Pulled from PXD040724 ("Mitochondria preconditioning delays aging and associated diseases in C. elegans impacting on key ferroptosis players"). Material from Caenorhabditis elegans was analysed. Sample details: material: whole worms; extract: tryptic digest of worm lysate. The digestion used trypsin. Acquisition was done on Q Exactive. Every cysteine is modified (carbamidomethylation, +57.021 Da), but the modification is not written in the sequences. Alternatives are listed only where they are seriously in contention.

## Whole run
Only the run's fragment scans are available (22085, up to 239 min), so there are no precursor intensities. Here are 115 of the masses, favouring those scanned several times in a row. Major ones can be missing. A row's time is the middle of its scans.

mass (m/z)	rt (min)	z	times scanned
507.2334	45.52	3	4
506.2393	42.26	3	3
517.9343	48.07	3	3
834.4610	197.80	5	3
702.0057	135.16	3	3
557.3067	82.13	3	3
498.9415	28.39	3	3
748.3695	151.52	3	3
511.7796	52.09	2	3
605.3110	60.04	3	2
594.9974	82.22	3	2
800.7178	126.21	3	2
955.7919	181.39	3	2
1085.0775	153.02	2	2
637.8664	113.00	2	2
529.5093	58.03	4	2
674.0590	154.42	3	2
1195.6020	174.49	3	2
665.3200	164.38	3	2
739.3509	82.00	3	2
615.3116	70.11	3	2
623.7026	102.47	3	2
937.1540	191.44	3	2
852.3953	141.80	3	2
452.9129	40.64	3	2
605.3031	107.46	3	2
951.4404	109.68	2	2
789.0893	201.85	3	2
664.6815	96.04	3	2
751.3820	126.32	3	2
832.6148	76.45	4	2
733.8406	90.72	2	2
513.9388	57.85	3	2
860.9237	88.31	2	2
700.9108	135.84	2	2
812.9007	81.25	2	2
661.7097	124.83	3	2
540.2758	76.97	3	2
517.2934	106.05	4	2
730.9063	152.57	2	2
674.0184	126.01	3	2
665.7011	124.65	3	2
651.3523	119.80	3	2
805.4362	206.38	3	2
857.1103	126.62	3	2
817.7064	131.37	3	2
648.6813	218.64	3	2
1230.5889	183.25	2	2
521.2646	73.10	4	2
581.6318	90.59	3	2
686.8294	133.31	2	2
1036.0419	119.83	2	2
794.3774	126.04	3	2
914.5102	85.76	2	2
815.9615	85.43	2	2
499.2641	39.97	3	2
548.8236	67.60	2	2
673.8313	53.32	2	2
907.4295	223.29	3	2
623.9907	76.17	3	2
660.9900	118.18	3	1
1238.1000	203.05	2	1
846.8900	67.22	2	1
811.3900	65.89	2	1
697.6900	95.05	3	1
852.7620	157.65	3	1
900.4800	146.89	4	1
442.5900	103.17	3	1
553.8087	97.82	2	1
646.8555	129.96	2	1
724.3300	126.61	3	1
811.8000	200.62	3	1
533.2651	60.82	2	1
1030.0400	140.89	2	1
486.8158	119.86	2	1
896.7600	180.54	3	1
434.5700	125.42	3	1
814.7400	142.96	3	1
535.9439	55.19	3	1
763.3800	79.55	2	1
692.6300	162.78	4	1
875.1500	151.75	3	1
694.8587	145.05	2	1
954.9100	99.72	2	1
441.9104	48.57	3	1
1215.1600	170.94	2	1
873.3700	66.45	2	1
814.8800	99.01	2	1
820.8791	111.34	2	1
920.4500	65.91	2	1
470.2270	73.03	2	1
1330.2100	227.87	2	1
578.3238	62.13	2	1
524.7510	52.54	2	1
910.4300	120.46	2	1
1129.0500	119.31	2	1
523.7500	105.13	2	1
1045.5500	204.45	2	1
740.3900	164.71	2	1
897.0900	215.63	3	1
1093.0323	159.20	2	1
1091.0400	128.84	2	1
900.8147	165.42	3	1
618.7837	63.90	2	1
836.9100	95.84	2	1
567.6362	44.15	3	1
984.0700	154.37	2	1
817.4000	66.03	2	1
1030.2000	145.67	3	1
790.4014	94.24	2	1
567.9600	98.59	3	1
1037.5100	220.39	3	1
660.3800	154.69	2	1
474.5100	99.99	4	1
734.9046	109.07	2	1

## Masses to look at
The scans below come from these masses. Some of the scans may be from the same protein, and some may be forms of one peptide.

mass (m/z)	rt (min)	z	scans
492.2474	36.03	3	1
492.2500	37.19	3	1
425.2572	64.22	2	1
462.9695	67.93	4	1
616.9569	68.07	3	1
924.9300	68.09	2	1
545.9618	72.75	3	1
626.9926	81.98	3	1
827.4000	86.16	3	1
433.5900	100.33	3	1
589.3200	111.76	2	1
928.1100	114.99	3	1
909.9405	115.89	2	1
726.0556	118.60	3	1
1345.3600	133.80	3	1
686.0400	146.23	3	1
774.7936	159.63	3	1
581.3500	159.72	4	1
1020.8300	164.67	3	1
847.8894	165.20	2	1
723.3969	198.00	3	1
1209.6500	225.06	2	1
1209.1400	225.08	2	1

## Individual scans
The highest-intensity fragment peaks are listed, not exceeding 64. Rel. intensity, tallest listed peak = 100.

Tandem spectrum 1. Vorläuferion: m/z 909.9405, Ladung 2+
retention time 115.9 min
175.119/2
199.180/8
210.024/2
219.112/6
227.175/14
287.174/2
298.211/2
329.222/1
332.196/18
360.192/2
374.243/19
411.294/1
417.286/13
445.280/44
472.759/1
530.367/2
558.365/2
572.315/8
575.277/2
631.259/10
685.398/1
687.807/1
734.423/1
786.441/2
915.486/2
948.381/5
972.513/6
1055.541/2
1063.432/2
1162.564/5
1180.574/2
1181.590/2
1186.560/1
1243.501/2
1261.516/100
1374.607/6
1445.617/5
Ion assignments: 175.119: y1 | 575.277: y5 | 948.381: y8 | 1261.516: y11 | 631.259: y11++ | 1374.607: y12 | 687.807: y12++ | 227.175: b2 | 374.243: b3 | 445.280: b4 | 558.365: b5 | 1243.501: y11-H2O | 199.180: a2 | 417.286: a4 | 530.367: a5 | 219.112: int(FA) | 332.196: int(IFA)
Peptide call: IIFAIPTDEEDEAAER (confident, 99%)

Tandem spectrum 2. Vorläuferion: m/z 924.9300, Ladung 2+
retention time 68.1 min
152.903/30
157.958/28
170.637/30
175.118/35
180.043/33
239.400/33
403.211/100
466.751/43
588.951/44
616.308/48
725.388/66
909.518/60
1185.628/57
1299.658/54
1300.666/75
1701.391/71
Ion assignments: 175.118: y1 | 403.211: y3 | 725.388: y6 | 909.518: y8 | 1185.628: y10 | 1299.658: y11 | 1300.666: y11 isotope
Peptide call: AMDTMNFEALHGKPMR (probable, 90%)

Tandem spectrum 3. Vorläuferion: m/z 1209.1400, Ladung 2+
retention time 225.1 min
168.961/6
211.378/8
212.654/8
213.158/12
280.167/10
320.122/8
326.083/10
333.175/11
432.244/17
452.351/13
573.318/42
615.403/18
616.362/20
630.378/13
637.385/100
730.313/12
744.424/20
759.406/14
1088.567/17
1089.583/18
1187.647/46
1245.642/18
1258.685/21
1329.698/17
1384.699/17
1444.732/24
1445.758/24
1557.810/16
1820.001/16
Ion assignments: 333.175: y3 | 432.244: y4 | 616.362: y6 | 744.424: y8 | 1187.647: y12 | 1258.685: y13 | 1444.732: y15 | 1557.810: y16 | 213.158: b2 | 1088.567: b10 | 1329.698: b13
Peptide call: VLSLEGNFLDAAVCALGAALVDAK (probable, 90%)

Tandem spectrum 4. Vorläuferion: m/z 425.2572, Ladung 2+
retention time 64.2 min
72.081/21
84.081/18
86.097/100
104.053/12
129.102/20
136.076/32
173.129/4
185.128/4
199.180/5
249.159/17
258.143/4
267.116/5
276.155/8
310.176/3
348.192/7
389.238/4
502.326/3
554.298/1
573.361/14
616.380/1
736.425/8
Ion assignments: 276.155: y2 | 389.238: y3 | 502.326: y4 | 573.361: y5 | 736.425: y6 | 348.192: b3 | 129.102: y1-H2O | 258.143: y2-H2O | 249.159: a2 | 185.128: int(AL) | 84.081: imm(K-NH3) | 86.097: imm(L/I) | 136.076: imm(Y)
Peptide call: IYALIEK (confident, 99%)

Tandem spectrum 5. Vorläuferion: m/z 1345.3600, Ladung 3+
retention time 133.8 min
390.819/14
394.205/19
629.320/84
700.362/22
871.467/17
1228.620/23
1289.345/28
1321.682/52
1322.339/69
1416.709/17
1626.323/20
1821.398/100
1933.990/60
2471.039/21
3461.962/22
Ion assignments: 629.320: y5 | 700.362: y6 | 1228.620: y12 | 1416.709: y14 | 1626.323: y31++ | 394.205: b4
Peptide call: APPQPYQAYQQRPQGIVIGGQEPLTSAMLAAAAPQEQK as its M+1 isotope (possible, 55%)

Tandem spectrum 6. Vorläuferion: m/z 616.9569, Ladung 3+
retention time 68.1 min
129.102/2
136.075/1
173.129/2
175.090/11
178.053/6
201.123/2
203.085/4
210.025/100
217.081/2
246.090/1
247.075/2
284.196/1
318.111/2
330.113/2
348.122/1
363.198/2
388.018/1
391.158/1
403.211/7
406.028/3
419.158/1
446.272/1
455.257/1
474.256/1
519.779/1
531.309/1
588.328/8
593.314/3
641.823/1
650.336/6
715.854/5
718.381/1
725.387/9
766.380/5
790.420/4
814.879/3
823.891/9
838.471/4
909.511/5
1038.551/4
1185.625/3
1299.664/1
Same neutral mass as scan 2, in a different charge state and at about the same time. Shared peaks include that scan's y3, y6, y8, y10 and y11.
Ion assignments: 403.211: y3 | 531.309: y4 | 588.328: y5 | 725.387: y6 | 363.198: y6++ | 838.471: y7 | 909.511: y8 | 455.257: y8++ | 1038.551: y9 | 519.779: y9++ | 1185.625: y10 | 593.314: y10++ | 1299.664: y11 | 650.336: y11++ | 715.854: y12++ | 766.380: y13++ | 823.891: y14++ | 203.085: b2 | 318.111: b3 | 419.158: b4 | 641.823: y11-NH3++ | 814.879: y14-H2O++ | 175.090: a2 | 217.081: int(DT) | 246.090: int(MN) | 247.075: int(MD) | 330.113: int(MDT-H2O) | 348.122: int(MDT) | 391.158: int(NFE)
Peptide call: AMDTMNFEALHGKPMR (confident, 99%)

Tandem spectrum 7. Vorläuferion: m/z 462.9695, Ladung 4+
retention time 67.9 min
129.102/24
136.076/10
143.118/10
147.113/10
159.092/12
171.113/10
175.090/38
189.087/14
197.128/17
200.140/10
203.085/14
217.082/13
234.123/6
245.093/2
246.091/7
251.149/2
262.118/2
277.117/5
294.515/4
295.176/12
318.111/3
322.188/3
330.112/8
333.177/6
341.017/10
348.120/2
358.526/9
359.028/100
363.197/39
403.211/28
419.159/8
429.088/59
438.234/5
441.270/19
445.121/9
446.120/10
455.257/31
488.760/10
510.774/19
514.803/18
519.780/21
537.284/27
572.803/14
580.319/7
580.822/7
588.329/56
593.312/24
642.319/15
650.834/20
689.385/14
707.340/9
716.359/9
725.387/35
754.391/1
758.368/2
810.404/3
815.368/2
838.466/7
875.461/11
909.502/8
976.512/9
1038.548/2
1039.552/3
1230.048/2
Same neutral mass as scan 6, in a different charge state and at about the same time. Recurring here: that scan's y6, y6++, y7, y8, y8++, y9, y9++ and y10++.
Ion assignments: 403.211: y3 | 588.329: y5 | 725.387: y6 | 363.197: y6++ | 838.466: y7 | 909.502: y8 | 455.257: y8++ | 1038.548: y9 | 519.780: y9++ | 593.312: y10++ | 203.085: b2 | 318.111: b3 | 419.159: b4 | 510.774: y9-H2O++ | 707.340: y12-NH3++ | 175.090: a2 | 322.188: int(ALH) | 330.112: int(MDT-H2O) | 348.120: int(MDT) | 1039.552: y9 isotope
Peptide call: AMDTMNFEALHGKPMR (confident, 99%)
Probably mixed in: QLAPTWDKLGEK, charge 3, m/z 462.59; its peaks: 147.113: y1 | 333.177: y3 | 689.385: y6 | 875.461: y7 | 976.512: y8

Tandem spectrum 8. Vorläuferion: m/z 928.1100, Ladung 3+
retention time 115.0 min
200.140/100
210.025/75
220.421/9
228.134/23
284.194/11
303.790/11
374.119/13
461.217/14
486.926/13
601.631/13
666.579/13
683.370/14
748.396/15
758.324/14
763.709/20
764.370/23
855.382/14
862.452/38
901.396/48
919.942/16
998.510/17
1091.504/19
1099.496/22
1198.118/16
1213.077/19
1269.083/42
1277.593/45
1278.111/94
Ion assignments: 998.510: y10 | 862.452: y16++ | 919.942: y17++ | 1213.077: y22++ | 1277.593: y23++ | 228.134: b2 | 1269.083: y23-NH3++ | 200.140: a2 | 374.119: int(EED)
Peptide call: NIEEDLNDDGLRDHFSSFGTITSAK as its M+1 isotope (possible, 60%)

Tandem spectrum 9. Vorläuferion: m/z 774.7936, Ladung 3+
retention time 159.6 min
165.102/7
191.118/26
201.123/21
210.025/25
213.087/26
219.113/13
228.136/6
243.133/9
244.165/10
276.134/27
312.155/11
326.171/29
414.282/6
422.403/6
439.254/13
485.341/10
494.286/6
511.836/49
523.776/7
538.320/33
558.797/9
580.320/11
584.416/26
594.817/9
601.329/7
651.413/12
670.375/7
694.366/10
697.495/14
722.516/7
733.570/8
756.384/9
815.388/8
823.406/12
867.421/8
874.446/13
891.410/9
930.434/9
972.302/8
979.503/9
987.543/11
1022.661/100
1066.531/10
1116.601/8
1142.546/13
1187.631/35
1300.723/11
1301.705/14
Ion assignments: 244.165: y2 | 485.341: y4 | 584.416: y5 | 697.495: y6 | 1022.661: y9 | 511.836: y9++ | 276.134: b2 | 987.543: b8 | 494.286: b8++ | 1116.601: b9 | 558.797: b9++ | 1187.631: b10 | 1300.723: b11 | 213.087: int(PD) | 243.133: int(LE) | 326.171: int(IPD) | 439.254: int(IPDL) | 538.320: int(PDLLV)
Peptide call: FQLEKEVIEAIPDLLVIKPK (probable, 90%)

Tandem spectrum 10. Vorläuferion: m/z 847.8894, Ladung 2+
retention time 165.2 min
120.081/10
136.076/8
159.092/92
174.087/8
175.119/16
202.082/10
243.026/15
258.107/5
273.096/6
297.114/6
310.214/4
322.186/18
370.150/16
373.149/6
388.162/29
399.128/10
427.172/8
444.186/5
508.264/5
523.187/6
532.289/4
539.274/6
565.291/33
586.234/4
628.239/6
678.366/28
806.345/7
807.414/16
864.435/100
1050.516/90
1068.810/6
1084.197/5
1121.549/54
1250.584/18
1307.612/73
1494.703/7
Ion assignments: 175.119: y1 | 322.186: y2 | 508.264: y3 | 565.291: y4 | 678.366: y5 | 807.414: y6 | 864.435: y7 | 1050.516: y8 | 1121.549: y9 | 1250.584: y10 | 1307.612: y11 | 202.082: b2 | 388.162: b3 | 370.150: b3-H2O | 427.172: b4-H2O | 628.239: b6-NH3 | 174.087: a2 | 258.107: int(GEA) | 373.149: int(WGE) | 444.186: int(WGEA) | 120.081: imm(F) | 159.092: imm(W)
Peptide call: NSWGEAWGELGWFR (confident, 99%)

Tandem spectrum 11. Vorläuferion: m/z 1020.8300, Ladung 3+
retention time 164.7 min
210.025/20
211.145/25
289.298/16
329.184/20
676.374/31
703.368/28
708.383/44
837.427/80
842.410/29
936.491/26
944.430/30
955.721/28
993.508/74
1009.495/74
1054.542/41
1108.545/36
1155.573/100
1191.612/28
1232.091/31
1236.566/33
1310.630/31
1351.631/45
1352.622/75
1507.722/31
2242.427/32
Ion assignments: 708.383: y5 | 837.427: y6 | 936.491: y7 | 993.508: y8 | 1351.631: y11 | 1507.722: y13 | 1009.495: b9 | 1191.612: b11-H2O
Peptide call: SDLESNHIISLTGWGVDENGVEYWIAR (probable, 90%)

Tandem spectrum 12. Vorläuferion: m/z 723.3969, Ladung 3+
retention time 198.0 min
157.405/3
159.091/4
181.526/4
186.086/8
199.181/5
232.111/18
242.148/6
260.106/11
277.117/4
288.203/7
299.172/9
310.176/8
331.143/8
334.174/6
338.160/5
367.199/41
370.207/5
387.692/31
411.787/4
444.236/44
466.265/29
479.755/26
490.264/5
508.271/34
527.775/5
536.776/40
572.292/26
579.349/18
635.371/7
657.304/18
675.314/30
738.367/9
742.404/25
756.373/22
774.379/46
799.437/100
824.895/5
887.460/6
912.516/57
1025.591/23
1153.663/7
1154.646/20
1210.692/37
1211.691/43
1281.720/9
Ion assignments: 310.176: y2 | 367.199: y3 | 466.265: y4 | 579.349: y5 | 742.404: y6 | 799.437: y7 | 912.516: y8 | 1025.591: y9 | 1153.663: y11 | 1210.692: y12 | 1281.720: y13 | 260.106: b2 | 331.143: b3 | 675.314: b7 | 774.379: b8 | 887.460: b9 | 657.304: b7-H2O | 756.373: b8-H2O | 232.111: a2 | 186.086: int(AGG) | 242.148: int(AAV) | 299.172: int(LAGG) | 334.174: int(IGY) | 1211.691: y12 isotope
Peptide call: CVATTAAVLAGGALIGYLVGYK (confident, 99%)

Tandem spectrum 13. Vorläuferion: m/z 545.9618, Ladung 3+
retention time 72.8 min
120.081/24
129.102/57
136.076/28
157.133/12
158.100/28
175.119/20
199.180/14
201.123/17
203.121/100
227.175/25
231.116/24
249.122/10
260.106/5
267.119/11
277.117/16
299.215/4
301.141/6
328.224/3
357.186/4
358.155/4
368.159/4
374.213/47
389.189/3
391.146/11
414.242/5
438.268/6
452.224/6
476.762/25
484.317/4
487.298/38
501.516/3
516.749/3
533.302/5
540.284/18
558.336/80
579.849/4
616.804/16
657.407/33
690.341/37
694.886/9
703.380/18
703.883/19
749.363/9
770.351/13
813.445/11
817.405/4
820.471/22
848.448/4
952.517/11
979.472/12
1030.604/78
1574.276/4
Ion assignments: 175.119: y1 | 374.213: y3 | 487.298: y4 | 558.336: y5 | 657.407: y6 | 820.471: y7 | 1030.604: y9 | 579.849: y10++ | 703.380: y12++ | 231.116: b2 | 391.146: b3 | 979.472: b8 | 357.186: y3-NH3 | 203.121: a2 | 540.284: precursor-NH3+++ | 260.106: int(VC) | 136.076: imm(Y) | 703.883: y12++ isotope
Peptide call: MVCSKPLYVAIAQR (confident, 99%)

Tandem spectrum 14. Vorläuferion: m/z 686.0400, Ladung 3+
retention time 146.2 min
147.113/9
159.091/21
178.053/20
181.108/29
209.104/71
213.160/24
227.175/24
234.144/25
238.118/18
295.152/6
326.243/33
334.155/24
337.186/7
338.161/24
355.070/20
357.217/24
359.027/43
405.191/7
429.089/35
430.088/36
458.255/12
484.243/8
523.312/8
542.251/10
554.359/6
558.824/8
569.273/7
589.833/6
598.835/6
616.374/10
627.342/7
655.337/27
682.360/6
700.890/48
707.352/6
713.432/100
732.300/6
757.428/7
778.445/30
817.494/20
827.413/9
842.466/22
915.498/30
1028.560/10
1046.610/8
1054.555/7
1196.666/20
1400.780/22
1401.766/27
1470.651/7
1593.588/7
Ion assignments: 147.113: y1 | 234.144: y2 | 778.445: y7 | 915.498: y8 | 458.255: y8++ | 1400.780: y13 | 700.890: y13++ | 757.428: y14++ | 209.104: b2 | 542.251: b4 | 655.337: b5 | 338.161: b3-H2O | 181.108: a2 | 627.342: a5 | 405.191: int(AFW) | 159.091: imm(W)
Peptide call: HAFWIPAGFLHGFQVLSK as its M+1 isotope (probable, 90%)

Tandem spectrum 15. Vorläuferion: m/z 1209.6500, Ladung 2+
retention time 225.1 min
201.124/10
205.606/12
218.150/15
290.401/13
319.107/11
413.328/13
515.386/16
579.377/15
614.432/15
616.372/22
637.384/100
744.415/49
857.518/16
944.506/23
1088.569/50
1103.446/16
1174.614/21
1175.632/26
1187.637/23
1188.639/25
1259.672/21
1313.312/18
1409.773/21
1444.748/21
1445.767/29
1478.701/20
Ion assignments: 218.150: y2 | 616.372: y6 | 744.415: y8 | 857.518: y9 | 1187.637: y12 | 1444.748: y15 | 1088.569: b10 | 201.124: y2-NH3 | 1188.639: y12 isotope
Peptide call: VLSLEGNFLDAAVCALGAALVDAK as its M+1 isotope (probable, 85%) or VLSLEGN(deam)FLDAAVCALGAALVDAK (unlikely, 5%)
Either deamidation, or the instrument picked a heavier isotope.

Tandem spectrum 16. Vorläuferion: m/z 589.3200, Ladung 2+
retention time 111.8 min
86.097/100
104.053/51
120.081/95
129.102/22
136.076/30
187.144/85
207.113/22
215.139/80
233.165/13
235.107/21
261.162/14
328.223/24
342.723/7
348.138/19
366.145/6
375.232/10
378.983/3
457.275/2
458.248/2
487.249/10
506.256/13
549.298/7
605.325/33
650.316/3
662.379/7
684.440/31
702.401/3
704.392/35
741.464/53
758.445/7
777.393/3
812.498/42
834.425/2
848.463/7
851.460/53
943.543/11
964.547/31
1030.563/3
Ion assignments: 375.232: y3 | 684.440: y6 | 342.723: y6++ | 741.464: y7 | 812.498: y8 | 943.543: y9 | 1030.563: y10 | 235.107: b2 | 366.145: b3 | 348.138: b3-H2O | 207.113: a2 | 86.097: imm(L/I) | 104.053: imm(M) | 120.081: imm(F)
Peptide call: FSMAGPVLSIR (confident, 99%)
Probably mixed in: TLLFVVETTR, charge 2, m/z 589.84; its peaks: 215.139: b2 | 328.223: b3 | 506.256: y4 | 605.325: y5 | 704.392: y6 | 851.460: y7 | 964.547: y8

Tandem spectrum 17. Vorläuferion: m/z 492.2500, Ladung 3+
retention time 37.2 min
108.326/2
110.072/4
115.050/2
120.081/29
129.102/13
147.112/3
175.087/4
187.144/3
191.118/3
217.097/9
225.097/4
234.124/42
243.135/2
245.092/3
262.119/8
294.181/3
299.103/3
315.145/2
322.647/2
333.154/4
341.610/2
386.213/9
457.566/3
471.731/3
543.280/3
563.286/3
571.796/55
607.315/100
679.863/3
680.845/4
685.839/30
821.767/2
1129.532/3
Ion assignments: 386.213: y4 | 543.280: y10++ | 571.796: y11++ | 607.315: y12++ | 680.845: y13++ | 262.119: b2 | 333.154: b3 | 563.286: y11-NH3++ | 245.092: b2-NH3 | 315.145: b3-H2O | 234.124: a2 | 115.050: int(GG) | 120.081: imm(F)
Peptide call: NFAGGQQMVRPGGR (probable, 90%)

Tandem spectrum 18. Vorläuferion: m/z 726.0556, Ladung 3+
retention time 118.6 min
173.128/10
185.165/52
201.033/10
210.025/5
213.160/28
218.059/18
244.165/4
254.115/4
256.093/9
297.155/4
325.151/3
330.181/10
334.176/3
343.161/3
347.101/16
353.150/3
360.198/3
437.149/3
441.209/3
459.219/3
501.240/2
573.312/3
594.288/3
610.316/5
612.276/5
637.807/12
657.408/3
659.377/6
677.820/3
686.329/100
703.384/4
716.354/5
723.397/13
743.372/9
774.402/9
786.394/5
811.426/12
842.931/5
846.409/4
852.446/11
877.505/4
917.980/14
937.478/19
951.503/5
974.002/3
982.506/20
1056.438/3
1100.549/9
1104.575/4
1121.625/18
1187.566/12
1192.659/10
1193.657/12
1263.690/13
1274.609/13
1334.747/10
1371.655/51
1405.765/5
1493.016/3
Ion assignments: 610.316: y5 | 723.397: y6 | 852.446: y7 | 951.503: y8 | 1121.625: y10 | 1192.659: y11 | 1263.690: y12 | 1334.747: y13 | 1405.765: y14 | 703.384: y14++ | 811.426: y16++ | 917.980: y19++ | 982.506: y20++ | 213.160: b2 | 297.155: y5-NH3++ | 1104.575: y10-NH3 | 974.002: y20-NH3++ | 185.165: a2 | 343.161: int(VEGG) | 1193.657: y11 isotope
Peptide call: LVEGGVSEAAAAGLVEIGDKYK (confident, 99%)

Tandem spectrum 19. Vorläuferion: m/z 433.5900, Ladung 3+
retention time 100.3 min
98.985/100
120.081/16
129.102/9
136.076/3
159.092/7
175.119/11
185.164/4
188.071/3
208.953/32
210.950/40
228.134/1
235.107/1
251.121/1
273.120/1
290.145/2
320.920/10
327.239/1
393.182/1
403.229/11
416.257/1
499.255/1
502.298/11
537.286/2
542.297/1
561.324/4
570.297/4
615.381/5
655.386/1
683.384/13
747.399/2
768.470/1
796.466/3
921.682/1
Ion assignments: 175.119: y1 | 290.145: y2 | 403.229: y3 | 502.298: y4 | 615.381: y5 | 228.134: b2 | 570.297: b5 | 683.384: b6 | 796.466: b7 | 273.120: y2-NH3 | 655.386: a6 | 768.470: a7
Peptide call: NLRDALLVIDR as its M+1 isotope (confident, 99%)

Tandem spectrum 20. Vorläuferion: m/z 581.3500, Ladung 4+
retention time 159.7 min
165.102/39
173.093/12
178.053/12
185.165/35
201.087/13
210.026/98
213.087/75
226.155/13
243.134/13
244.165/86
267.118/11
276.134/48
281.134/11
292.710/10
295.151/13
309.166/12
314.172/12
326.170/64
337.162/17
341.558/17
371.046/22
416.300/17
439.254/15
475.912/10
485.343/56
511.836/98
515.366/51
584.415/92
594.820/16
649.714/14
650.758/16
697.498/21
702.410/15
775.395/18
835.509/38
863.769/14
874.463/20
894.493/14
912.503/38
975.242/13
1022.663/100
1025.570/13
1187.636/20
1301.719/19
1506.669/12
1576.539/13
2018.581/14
Same neutral mass as scan 9, at another charge and at about the same time. Shared peaks include that scan's b2, b10, y2, y4, y5, y6, y9 and y9++.
Ion assignments: 244.165: y2 | 485.343: y4 | 584.415: y5 | 292.710: y5++ | 697.498: y6 | 1022.663: y9 | 511.836: y9++ | 341.558: y9+++ | 276.134: b2 | 775.395: b6 | 874.463: b7 | 1187.636: b10 | 226.155: y2-H2O | 173.093: int(EA-CO) | 201.087: int(EA) | 213.087: int(PD) | 243.134: int(LE) | 314.172: int(IEA) | 326.170: int(IPD) | 439.254: int(IPDL)
Peptide call: FQLEKEVIEAIPDLLVIKPK (probable, 90%)

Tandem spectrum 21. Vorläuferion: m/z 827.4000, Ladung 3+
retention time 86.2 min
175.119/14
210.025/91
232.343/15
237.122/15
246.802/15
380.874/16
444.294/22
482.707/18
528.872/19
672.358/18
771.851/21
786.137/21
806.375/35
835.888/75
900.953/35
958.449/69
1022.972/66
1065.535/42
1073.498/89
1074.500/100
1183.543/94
Ion assignments: 175.119: y1 | 444.294: y4 | 1065.535: y9 | 900.953: y15++ | 958.449: y16++ | 1022.972: y17++ | 1073.498: y18++ | 1183.543: y20++ | 771.851: y13-NH3++ | 835.888: y14-NH3++
Peptide call: IGYTEDLQQDNHSFSHYGVLR as its M+1 isotope (probable, 90%)

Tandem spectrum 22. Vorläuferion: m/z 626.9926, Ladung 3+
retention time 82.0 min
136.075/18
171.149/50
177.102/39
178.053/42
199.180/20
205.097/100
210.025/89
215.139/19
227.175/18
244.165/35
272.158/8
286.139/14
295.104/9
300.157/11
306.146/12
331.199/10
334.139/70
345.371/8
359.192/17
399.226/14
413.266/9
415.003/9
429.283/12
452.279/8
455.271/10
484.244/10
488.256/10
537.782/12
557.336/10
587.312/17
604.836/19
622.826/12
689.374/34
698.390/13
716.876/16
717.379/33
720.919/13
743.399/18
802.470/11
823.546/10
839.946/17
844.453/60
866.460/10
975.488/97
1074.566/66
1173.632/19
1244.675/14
Ion assignments: 244.165: y2 | 429.283: y4 | 557.336: y5 | 743.399: y7 | 844.453: y8 | 975.488: y9 | 488.256: y9++ | 1074.566: y10 | 537.782: y10++ | 1173.632: y11 | 587.312: y11++ | 1244.675: y12 | 622.826: y12++ | 716.876: y14++ | 866.460: y17++ | 205.097: b2 | 334.139: b3 | 177.102: a2 | 306.146: a3 | 215.139: int(IT) | 300.157: int(GEI) | 359.192: int(TSAV)
Peptide call: FGEITSAVVMTDAQGKPK (confident, 99%)

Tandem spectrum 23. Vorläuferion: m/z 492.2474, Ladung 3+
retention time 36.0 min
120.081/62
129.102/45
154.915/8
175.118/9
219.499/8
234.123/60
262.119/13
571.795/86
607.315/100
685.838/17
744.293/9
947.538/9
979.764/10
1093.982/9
Same precursor as scan 17. The peaks in common include scan 17's b2, y11++ and y12++.
Ion assignments: 175.118: y1 | 571.795: y11++ | 607.315: y12++ | 262.119: b2 | 234.123: a2 | 120.081: imm(F)
Peptide call: NFAGGQQMVRPGGR (possible, 60%)

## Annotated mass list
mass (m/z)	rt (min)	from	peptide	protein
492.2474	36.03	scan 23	NFAGGQQMVRPGGR (uncertain)	pab-1, if the peptide is right
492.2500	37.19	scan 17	NFAGGQQMVRPGGR	pab-1
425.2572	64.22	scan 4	IYALIEK	pab-1
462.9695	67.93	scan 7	AMDTMNFEALHGKPMR	pab-1
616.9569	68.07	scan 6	AMDTMNFEALHGKPMR	pab-1
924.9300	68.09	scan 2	AMDTMNFEALHGKPMR	pab-1
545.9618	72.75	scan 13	MVCSKPLYVAIAQR	pab-1
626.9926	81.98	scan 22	FGEITSAVVMTDAQGKPK	a variant or close relative of pab-1
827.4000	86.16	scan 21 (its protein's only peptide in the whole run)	IGYTEDLQQDNHSFSHYGVLR as its M+1 isotope	rml-3 (rests on one peptide)
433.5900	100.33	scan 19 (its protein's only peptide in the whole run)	NLRDALLVIDR as its M+1 isotope	mop-25.2 (rests on one peptide)
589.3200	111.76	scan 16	FSMAGPVLSIR	a variant or close relative of pab-1
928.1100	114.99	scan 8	NIEEDLNDDGLRDHFSSFGTITSAK as its M+1 isotope (uncertain)	a variant or close relative of pab-1, if the peptide is right
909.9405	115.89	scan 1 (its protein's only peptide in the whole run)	IIFAIPTDEEDEAAER	skr-9 (rests on one peptide)
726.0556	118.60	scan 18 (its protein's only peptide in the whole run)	LVEGGVSEAAAAGLVEIGDKYK	spig-1 (rests on one peptide)
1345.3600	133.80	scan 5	APPQPYQAYQQRPQGIVIGGQEPLTSAMLAAAAPQEQK as its M+1 isotope (uncertain)	pab-1, if the peptide is right
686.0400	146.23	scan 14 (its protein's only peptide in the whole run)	HAFWIPAGFLHGFQVLSK as its M+1 isotope	rml-3 (rests on one peptide)
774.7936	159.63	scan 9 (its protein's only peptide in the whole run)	FQLEKEVIEAIPDLLVIKPK	rml-3 (rests on one peptide)
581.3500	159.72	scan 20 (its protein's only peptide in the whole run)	FQLEKEVIEAIPDLLVIKPK	rml-3 (rests on one peptide)
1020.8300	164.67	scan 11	SDLESNHIISLTGWGVDENGVEYWIAR	cpz-2
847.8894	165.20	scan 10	NSWGEAWGELGWFR	cpz-2
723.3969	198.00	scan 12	CVATTAAVLAGGALIGYLVGYK	klp-17
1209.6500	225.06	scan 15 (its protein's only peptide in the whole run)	VLSLEGNFLDAAVCALGAALVDAK as its M+1 isotope	exos-8 (rests on one peptide)
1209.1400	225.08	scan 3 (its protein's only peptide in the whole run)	VLSLEGNFLDAAVCALGAALVDAK	exos-8 (rests on one peptide)

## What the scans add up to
- Scans 2, 4, 6, 7, 13, 16, 17 and 22: 6 peptides of Polyadenylate-binding protein (pab-1, Q9U302) or of its close relatives. Scans 5, 8 and 23 may belong here too.
- Scans 9, 14, 20 and 21: 3 peptides of dTDP-4-dehydrorhamnose 3,5-epimerase (rml-3, Q17993). These scans cover residues 10-29, 51-71 and 118-135 of its 190 residues.
- Scans 10 and 11: 2 peptides of cathepsin X (cpz-2, P92005). These scans cover residues 393-433 of its 467 residues.